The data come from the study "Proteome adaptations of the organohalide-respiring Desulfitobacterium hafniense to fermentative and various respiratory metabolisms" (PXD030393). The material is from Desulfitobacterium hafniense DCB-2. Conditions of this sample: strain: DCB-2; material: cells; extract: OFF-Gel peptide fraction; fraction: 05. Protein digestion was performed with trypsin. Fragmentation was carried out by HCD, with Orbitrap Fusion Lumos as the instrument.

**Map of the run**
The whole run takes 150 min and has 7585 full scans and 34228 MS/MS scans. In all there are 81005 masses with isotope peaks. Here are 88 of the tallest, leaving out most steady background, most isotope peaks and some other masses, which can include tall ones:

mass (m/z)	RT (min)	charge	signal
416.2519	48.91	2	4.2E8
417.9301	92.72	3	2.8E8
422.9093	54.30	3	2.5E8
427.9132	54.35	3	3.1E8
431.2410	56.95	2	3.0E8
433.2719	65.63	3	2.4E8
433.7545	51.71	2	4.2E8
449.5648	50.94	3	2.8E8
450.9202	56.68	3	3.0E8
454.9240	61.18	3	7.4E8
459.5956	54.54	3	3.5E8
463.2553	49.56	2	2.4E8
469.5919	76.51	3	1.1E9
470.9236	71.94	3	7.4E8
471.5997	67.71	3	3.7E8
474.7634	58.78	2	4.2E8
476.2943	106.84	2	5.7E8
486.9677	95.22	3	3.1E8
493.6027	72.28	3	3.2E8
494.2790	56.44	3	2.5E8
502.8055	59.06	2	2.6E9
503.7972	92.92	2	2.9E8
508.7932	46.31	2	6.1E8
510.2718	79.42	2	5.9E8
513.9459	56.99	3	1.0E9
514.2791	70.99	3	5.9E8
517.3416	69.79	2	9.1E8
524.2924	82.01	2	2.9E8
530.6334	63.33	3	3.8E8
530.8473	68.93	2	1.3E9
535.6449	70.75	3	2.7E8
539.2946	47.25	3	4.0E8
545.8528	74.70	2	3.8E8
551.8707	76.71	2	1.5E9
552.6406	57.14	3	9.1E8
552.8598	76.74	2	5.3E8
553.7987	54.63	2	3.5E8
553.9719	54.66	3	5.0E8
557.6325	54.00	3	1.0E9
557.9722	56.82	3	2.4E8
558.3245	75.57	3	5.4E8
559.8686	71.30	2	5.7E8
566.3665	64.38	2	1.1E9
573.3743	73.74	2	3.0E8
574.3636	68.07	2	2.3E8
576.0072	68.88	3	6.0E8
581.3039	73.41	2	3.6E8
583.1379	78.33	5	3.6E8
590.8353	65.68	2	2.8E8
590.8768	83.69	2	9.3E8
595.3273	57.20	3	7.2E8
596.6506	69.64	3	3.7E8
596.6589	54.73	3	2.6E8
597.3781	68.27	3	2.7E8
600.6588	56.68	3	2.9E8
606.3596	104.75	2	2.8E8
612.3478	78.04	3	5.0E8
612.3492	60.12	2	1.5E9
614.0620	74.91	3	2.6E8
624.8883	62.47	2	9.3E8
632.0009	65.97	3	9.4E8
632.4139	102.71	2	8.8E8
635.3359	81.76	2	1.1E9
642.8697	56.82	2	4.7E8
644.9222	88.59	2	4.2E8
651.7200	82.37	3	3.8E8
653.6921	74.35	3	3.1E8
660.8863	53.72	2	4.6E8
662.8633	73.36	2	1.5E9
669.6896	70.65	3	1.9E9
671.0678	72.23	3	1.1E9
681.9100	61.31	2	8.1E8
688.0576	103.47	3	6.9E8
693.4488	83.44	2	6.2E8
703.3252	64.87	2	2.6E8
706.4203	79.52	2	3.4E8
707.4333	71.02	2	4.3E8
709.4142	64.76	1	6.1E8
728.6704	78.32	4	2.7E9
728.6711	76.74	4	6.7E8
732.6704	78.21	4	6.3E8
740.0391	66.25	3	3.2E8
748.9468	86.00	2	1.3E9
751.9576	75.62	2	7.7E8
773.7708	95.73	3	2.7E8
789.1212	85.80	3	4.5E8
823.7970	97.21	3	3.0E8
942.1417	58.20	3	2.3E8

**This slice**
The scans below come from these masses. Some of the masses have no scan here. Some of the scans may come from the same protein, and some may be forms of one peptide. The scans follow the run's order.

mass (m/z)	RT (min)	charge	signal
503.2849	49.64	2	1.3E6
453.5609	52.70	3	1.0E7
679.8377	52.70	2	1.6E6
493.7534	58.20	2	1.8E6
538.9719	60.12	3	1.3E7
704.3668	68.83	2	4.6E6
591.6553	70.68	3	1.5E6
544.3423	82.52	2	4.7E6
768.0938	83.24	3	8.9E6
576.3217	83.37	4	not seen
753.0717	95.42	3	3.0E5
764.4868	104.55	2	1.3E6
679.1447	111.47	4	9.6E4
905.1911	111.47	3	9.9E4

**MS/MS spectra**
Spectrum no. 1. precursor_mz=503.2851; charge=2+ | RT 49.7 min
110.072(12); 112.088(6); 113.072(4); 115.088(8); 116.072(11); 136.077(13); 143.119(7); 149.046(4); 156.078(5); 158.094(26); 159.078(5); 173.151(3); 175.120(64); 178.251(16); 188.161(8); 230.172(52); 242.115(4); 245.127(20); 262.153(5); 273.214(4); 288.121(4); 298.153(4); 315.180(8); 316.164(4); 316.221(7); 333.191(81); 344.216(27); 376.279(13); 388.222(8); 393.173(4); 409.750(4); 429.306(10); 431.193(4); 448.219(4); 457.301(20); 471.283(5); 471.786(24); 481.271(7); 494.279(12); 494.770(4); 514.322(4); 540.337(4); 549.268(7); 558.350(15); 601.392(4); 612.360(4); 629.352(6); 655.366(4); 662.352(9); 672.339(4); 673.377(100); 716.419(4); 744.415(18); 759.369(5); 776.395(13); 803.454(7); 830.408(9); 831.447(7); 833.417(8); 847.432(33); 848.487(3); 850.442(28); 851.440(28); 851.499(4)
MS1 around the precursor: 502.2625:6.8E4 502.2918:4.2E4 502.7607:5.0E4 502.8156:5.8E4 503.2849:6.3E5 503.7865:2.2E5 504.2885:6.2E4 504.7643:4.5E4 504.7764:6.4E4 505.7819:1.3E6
Marked peaks:
mz,ion
112.088,imm. R-NH3
158.094,y1-NH3
159.078,int. AS
175.120,y1
230.172,intact tag
245.127,y2-NH3
262.153,y2
288.121,int. TDA
315.180,y3-H2O
316.164,y3-NH3
316.221,a1
333.191,y3
344.216,b1
429.306,a2
431.193,y4-NH3
448.219,y4
457.301,b2
494.279,parent-H2O²⁺
494.770,parent-NH3²⁺
540.337,b3-H2O
549.268,y5
558.350,b3
655.366,b4-H2O
662.352,y6
673.377,b4
716.419,a5
744.415,b5
803.454,a6
831.447,b6
ID: [TMT6plex]-NLTDASR, almost certain

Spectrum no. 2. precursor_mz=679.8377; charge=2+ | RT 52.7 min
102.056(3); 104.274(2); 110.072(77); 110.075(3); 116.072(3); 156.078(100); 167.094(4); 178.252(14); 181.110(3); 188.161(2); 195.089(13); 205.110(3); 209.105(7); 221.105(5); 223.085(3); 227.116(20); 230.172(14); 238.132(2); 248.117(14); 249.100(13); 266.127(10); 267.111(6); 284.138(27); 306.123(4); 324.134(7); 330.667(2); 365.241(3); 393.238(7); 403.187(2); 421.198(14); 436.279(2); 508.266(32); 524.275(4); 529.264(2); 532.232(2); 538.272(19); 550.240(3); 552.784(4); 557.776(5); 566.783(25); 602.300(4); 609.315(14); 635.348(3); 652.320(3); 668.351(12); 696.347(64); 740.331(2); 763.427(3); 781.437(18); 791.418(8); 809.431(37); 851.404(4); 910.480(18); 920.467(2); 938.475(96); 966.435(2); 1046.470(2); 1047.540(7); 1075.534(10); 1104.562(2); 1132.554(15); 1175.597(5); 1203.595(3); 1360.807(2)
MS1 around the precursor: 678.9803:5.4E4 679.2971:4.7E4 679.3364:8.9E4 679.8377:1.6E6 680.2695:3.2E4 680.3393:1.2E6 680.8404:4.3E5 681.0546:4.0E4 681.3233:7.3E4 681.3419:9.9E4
Marked peaks:
mz,ion
102.056,imm. E
110.072,imm. H
156.078,y1
167.094,int. HG-CO
195.089,int. HG
209.105,y2-H2O
227.116,y2
230.172,intact tag
249.100,int. EH-H2O
266.127,y3-H2O
267.111,int. EH
284.138,y3
306.123,int. EHG-H2O
324.134,int. EHG
365.241,a1
393.238,b1
403.187,y4-H2O
421.198,y4
508.266,b2
529.264,b7-H2O²⁺
532.232,y5-H2O
538.272,b7²⁺
550.240,y5
557.776,b8-H2O²⁺
566.783,b8²⁺
602.300,b9²⁺
609.315,b3
668.351,a4
696.347,b4
781.437,a5
791.418,b5-H2O
809.431,b5
851.404,y8
910.480,a6
920.467,b6-H2O
938.475,b6
966.435,y9
1047.540,a7
1075.534,b7
1104.562,a8
1132.554,b8
1175.597,a9
1203.595,b9
ID: [TMT6plex]-YDTSIEHGAH, almost certain

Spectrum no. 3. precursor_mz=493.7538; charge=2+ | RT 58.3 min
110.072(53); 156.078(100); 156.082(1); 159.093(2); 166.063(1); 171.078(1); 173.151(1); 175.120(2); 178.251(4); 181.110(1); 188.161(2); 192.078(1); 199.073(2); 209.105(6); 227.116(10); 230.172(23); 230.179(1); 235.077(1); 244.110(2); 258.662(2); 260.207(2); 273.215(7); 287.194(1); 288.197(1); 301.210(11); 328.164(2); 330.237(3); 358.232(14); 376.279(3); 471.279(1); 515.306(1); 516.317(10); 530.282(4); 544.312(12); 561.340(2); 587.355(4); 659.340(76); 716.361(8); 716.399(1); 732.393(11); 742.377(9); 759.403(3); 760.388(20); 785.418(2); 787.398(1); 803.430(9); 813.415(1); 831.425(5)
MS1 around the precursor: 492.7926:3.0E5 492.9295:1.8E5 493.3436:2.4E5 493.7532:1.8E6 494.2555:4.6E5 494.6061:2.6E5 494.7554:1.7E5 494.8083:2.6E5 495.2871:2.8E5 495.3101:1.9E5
Marked peaks:
mz,ion
110.072,imm. H
156.078,y1
159.093,imm. W
209.105,y2-H2O
227.116,y2
230.172,intact tag
244.110,int. GW
273.215,a1
301.210,b1
328.164,y3
330.237,a2
358.232,b2
516.317,a3
544.312,b3
659.340,b4
732.393,a5
742.377,b5-H2O
760.388,b5
803.430,a6
813.415,b6-H2O
831.425,b6
ID: [TMT6plex]-AGWDTAH, almost certain

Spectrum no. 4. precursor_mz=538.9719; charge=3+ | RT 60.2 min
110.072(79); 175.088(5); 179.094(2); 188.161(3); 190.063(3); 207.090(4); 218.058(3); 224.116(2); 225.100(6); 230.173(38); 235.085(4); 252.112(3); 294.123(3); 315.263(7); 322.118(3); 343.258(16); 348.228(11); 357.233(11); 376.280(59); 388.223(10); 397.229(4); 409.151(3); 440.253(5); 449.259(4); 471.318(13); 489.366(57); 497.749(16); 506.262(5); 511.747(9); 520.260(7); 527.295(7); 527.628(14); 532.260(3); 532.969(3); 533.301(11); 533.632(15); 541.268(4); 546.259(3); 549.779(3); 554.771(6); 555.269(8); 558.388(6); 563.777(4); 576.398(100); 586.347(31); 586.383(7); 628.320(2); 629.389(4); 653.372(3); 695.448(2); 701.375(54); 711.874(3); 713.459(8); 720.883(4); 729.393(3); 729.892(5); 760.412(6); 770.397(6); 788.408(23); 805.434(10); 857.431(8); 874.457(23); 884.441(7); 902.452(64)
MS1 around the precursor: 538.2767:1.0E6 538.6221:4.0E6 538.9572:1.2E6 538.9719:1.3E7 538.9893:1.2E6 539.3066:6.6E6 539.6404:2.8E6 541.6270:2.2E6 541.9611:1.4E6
Marked peaks:
mz,ion
110.072,imm. H
207.090,int. HS-H2O
224.116,int. NH-CO
225.100,int. HS
230.173,intact tag
252.112,int. NH
315.263,a1
343.258,b1
348.228,y4-H2O²⁺
357.233,y4²⁺
376.280,y1
449.259,y6-NH3²⁺
471.318,b2
489.366,y2
511.747,b7-NH3²⁺
520.260,b7²⁺
532.969,parent-H2O³⁺
533.301,parent-NH3³⁺
533.632,parent-NH3³⁺ M+1
554.771,b8-H2O²⁺
555.269,b8-NH3²⁺
558.388,y3-H2O
563.777,b8²⁺
576.398,y3
586.347,b3
628.320,y9-NH3²⁺
695.448,y4-H2O
701.375,b4
713.459,y4
760.412,a5
770.397,b5-H2O
788.408,b5
874.457,a6
884.441,b6-H2O
902.452,b6
ID: [TMT6plex]-LQDDSNHSIK[TMT6plex], almost certain

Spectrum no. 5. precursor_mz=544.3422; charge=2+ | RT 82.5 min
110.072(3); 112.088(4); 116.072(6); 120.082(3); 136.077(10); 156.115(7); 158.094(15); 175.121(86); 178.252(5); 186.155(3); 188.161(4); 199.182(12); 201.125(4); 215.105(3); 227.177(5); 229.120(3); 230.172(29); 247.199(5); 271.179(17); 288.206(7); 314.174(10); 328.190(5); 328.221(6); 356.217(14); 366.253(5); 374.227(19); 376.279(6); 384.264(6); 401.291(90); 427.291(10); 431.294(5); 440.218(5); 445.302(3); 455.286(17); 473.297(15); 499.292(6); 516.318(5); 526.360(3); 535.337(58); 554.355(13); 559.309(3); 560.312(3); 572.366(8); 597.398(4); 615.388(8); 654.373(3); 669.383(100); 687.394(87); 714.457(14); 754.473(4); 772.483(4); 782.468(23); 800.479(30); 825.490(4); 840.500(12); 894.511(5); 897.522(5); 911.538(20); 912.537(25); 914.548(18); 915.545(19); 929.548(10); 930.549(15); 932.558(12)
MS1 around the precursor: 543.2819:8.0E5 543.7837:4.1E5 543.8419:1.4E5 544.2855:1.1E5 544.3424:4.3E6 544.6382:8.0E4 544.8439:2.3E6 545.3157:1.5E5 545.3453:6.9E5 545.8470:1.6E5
Marked peaks:
mz,ion
112.088,imm. R-NH3
158.094,y1-NH3
175.121,y1
199.182,int. IL-CO
201.125,int. DI-CO
215.105,b2
227.177,int. IL
229.120,int. DI
230.172,intact tag
271.179,y2-NH3
288.206,y2
384.264,y3-NH3
401.291,y3
445.302,int. DK[TMT6plex]-CO
473.297,int. DK[TMT6plex]
499.292,y4-NH3
516.318,y4
535.337,parent-H2O²⁺
554.355,b3-H2O
572.366,b3
669.383,b4-H2O
687.394,b4
772.483,a5
782.468,b5-H2O
800.479,b5
ID: VDK[TMT6plex]DILR, highly likely

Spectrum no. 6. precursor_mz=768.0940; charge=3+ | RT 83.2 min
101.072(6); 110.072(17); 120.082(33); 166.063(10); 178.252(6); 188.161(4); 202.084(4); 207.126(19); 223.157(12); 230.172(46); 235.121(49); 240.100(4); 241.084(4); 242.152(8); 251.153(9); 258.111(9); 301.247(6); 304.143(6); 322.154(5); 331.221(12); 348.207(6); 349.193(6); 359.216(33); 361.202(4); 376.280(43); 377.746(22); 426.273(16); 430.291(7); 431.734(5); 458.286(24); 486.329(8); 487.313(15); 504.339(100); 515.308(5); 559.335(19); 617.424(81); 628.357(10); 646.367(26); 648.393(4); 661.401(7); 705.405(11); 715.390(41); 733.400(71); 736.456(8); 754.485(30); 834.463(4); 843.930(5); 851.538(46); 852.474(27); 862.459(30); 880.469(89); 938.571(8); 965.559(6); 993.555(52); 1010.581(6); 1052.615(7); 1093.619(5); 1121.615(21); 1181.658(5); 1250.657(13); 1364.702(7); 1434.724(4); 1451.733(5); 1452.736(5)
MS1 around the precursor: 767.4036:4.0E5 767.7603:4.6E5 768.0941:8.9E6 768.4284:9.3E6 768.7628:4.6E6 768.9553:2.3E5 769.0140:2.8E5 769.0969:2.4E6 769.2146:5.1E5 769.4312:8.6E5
Marked peaks:
mz,ion
101.072,imm. Q
110.072,imm. H
120.082,imm. F
202.084,int. NS
207.126,int. PH-CO
223.157,int. HI-CO
230.172,intact tag
235.121,int. PH
240.100,int. QE-H2O
242.152,int. LQ
251.153,int. HI
258.111,int. QE
304.143,int. SPH-H2O
322.154,int. SPH
331.221,a1
348.207,int. PHI
359.216,b1
376.280,y1
377.746,y4²⁺
426.273,y5²⁺
430.291,a2
458.286,b2
486.329,y2-H2O
487.313,y2-NH3
504.339,y2
559.335,b3
617.424,y3
628.357,b4-H2O
646.367,b4
705.405,a5
715.390,b5-H2O
733.400,b5
754.485,y4
851.538,y5
852.474,a6
862.459,b6-H2O
880.469,b6
938.571,y6
965.559,a7
993.555,b7
1052.615,y7
1093.619,a8
1121.615,b8
1181.658,y8
1250.657,b9
1364.702,b10
1451.733,b11
1452.736,b11 M+1
ID: [TMT6plex]-EVTSSFLQENSPHIQK[TMT6plex], almost certain

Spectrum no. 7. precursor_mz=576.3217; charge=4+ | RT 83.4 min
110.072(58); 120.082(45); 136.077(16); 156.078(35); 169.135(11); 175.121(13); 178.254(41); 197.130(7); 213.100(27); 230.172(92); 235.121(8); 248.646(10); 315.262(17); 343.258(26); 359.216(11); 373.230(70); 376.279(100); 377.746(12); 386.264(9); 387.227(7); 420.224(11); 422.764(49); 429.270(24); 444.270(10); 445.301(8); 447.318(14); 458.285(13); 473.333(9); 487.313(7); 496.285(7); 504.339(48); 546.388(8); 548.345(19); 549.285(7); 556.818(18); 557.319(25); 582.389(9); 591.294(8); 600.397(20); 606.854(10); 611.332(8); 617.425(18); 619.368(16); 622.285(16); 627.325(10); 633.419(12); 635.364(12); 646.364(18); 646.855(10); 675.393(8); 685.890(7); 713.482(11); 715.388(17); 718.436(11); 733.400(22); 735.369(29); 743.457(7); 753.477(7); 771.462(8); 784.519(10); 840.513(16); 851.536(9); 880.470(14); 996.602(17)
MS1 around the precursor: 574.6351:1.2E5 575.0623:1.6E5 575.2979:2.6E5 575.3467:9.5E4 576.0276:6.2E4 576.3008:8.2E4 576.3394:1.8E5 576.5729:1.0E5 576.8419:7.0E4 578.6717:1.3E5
Same neutral mass as scan 6, at another charge and at about the same time. Shared peaks include that scan's b4, b5, b6, y1, y2, y3, y4²⁺ and y5.
Marked peaks:
mz,ion
110.072,imm. H
120.082,imm. F
230.172,intact tag
359.216,b1
376.279,y1
377.746,y4²⁺
458.285,b2
487.313,y2-NH3
504.339,y2
600.397,y3-NH3
617.425,y3
646.364,b4
646.855,y9-NH3²⁺
715.388,b5-H2O
733.400,b5
851.536,y5
880.470,b6
ID: [TMT6plex]-EVTSSFLQENSPHIQK[TMT6plex], almost certain

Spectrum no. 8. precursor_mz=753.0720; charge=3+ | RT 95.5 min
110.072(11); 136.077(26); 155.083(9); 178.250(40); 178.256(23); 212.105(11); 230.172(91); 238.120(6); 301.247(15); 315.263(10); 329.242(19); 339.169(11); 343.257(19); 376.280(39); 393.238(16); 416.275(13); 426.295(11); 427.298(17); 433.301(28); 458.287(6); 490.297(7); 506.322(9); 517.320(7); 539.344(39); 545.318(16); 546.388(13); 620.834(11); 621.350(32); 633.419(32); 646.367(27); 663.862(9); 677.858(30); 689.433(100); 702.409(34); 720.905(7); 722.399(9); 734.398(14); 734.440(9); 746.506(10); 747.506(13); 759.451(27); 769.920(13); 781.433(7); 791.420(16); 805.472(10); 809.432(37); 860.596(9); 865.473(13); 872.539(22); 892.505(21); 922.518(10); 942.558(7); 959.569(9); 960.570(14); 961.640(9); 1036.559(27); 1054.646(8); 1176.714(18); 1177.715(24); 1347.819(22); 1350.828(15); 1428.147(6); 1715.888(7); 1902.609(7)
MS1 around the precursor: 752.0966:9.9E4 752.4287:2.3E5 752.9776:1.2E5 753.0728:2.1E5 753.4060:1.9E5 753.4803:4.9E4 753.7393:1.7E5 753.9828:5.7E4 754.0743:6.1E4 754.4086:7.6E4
Marked peaks:
mz,ion
136.077,imm. Y
230.172,intact tag
376.280,y1
393.238,b1
506.322,b2
539.344,y2
621.350,b3
702.409,y3
722.399,b4
781.433,a5
791.420,b5-H2O
809.432,b5
865.473,y4
922.518,b6
1036.559,b7
ID: [TMT6plex]-YIDTSLNPGTTYYYK[TMT6plex], almost certain

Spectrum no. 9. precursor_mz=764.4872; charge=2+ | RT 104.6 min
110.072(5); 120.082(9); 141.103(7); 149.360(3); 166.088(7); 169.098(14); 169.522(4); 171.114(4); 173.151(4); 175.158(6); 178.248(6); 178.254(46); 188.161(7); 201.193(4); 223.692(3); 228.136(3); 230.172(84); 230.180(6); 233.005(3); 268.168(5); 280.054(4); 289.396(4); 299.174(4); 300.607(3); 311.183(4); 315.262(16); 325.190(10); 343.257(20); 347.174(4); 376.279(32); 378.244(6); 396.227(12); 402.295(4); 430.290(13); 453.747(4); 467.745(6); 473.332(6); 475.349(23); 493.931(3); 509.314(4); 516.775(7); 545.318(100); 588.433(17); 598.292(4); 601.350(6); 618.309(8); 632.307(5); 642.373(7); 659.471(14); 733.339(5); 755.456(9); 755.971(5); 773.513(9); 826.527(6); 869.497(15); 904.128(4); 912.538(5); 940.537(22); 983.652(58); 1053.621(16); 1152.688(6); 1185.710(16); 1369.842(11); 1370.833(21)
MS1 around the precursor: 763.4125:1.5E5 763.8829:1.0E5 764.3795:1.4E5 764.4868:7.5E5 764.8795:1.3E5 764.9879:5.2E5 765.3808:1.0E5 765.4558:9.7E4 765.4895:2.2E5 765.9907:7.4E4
Marked peaks:
mz,ion
228.136,int. LN
230.172,intact tag
299.174,int. LNA
315.262,a1
325.190,int. PLN
343.257,b1
376.279,y1
396.227,int. PLNA
402.295,a2
430.290,b2
475.349,y2
509.314,int. PLNAL
545.318,b3
588.433,y3
642.373,b4
659.471,y4
755.456,b5
755.971,parent-NH3²⁺
773.513,y5
869.497,b6
912.538,a7
940.537,b7
983.652,y7
1053.621,b8
1152.688,b9
1185.710,y9
ID: [TMT6plex]-ISDPLNALVK[TMT6plex], almost certain

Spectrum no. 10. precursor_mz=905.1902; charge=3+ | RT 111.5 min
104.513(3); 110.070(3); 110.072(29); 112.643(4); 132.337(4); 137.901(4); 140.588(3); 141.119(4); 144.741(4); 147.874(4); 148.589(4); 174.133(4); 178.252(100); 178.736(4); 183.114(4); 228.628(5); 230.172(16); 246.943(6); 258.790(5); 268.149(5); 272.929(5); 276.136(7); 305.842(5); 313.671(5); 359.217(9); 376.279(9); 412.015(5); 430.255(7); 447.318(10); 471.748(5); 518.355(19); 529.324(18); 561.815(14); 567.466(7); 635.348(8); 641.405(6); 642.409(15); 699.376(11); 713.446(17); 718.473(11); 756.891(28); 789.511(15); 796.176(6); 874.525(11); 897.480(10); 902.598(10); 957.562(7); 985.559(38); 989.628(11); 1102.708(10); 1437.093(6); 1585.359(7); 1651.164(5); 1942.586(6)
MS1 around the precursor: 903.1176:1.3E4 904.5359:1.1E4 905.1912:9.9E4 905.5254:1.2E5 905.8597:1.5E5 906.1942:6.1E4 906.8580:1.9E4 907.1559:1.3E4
Marked peaks:
mz,ion
110.072,imm. H
230.172,intact tag
276.136,int. FQ
359.217,b1
376.279,y1
430.255,b2
447.318,y2
518.355,y3
529.324,b3
561.815,b9²⁺
635.348,b10²⁺
642.409,b4
699.376,b11²⁺
713.446,b5
718.473,y5
756.891,b12²⁺
789.511,y6
897.480,b15-H2O²⁺
902.598,y7
957.562,a8
985.559,b8
989.628,y8
1102.708,y9
ID: [TMT6plex]-EAVIASGQHFQDVLSIASIAAK[TMT6plex], almost certain

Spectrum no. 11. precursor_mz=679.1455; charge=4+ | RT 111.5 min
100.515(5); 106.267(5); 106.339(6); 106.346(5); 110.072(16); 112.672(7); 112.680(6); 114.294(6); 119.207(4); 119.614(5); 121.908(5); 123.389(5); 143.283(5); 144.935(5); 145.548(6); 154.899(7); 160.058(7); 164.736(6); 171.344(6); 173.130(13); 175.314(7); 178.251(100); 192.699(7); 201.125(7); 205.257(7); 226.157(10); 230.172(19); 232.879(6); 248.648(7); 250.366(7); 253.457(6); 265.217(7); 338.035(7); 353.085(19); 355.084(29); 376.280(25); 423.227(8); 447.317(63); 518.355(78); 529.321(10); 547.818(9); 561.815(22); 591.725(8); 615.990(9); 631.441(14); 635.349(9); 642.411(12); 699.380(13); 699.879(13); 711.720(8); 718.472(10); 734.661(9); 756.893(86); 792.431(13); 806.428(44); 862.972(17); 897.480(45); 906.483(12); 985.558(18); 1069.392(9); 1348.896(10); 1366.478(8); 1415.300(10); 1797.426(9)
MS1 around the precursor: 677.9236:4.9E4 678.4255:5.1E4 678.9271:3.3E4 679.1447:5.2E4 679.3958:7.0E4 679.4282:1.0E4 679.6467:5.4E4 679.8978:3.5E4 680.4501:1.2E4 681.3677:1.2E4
The same neutral mass as scan 10, in a different charge state and at about the same time. Shared peaks include scan 10's b9²⁺, b10²⁺, b11²⁺, b12²⁺, y1, y2, y3 and y5.
Marked peaks:
mz,ion
110.072,imm. H
173.130,int. LS-CO
201.125,int. LS
230.172,intact tag
376.280,y1
447.317,y2
518.355,y3
529.321,b3
561.815,b9²⁺
631.441,y4
635.349,b10²⁺
642.411,b4
699.380,b11²⁺
699.879,b11²⁺ M+1
718.472,y5
756.893,b12²⁺
806.428,b13²⁺
862.972,b14²⁺
897.480,b15-H2O²⁺
906.483,b15²⁺
985.558,b8
ID: [TMT6plex]-EAVIASGQHFQDVLSIASIAAK[TMT6plex], almost certain

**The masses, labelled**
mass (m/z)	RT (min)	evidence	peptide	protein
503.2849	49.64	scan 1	[TMT6plex]-NLTDASR	DNA polymerase III subunit alpha (B8FTK4)
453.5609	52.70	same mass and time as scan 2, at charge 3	[TMT6plex]-YDTSIEHGAH	rbfA
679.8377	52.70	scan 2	[TMT6plex]-YDTSIEHGAH	rbfA
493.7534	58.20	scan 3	[TMT6plex]-AGWDTAH	Putative cell wall binding repeat 2-containing protein (B8FS51)
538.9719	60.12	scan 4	[TMT6plex]-LQDDSNHSIK[TMT6plex]	Methyl-accepting chemotaxis sensory transducer with Cache sensor (B8FQ35)
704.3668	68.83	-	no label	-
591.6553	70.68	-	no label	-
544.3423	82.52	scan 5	VDK[TMT6plex]DILR	DNA polymerase III subunit alpha (B8FTK4)
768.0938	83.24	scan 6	[TMT6plex]-EVTSSFLQENSPHIQK[TMT6plex]	Putative cell wall binding repeat 2-containing protein (B8FS51)
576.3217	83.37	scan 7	[TMT6plex]-EVTSSFLQENSPHIQK[TMT6plex]	Putative cell wall binding repeat 2-containing protein (B8FS51)
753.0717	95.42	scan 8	[TMT6plex]-YIDTSLNPGTTYYYK[TMT6plex]	Putative cell wall binding repeat 2-containing protein (B8FS51)
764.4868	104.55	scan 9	[TMT6plex]-ISDPLNALVK[TMT6plex]	Methyl-accepting chemotaxis sensory transducer with Cache sensor (B8FQ35)
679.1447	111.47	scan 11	[TMT6plex]-EAVIASGQHFQDVLSIASIAAK[TMT6plex]	Putative cell wall binding repeat 2-containing protein (B8FS51)
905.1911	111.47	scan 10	[TMT6plex]-EAVIASGQHFQDVLSIASIAAK[TMT6plex]	Putative cell wall binding repeat 2-containing protein (B8FS51)

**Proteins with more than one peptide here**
- Scans 1 and 5: 2 peptides of DNA polymerase III subunit alpha (Dhaf_2410, B8FTK4). These scans cover residues 119-125 and 228-234 of its 1190 residues.
- Scans 3, 6, 7, 8, 10 and 11: 4 peptides of Putative cell wall binding repeat 2-containing protein (Dhaf_2155, B8FS51). These scans cover residues 64-70, 169-190, 300-315 and 410-424 of its 649 residues.
- Scans 4 and 9: 2 peptides of Methyl-accepting chemotaxis sensory transducer with Cache sensor (Dhaf_3478, B8FQ35). These scans cover residues 237-246 and 374-383 of its 594 residues.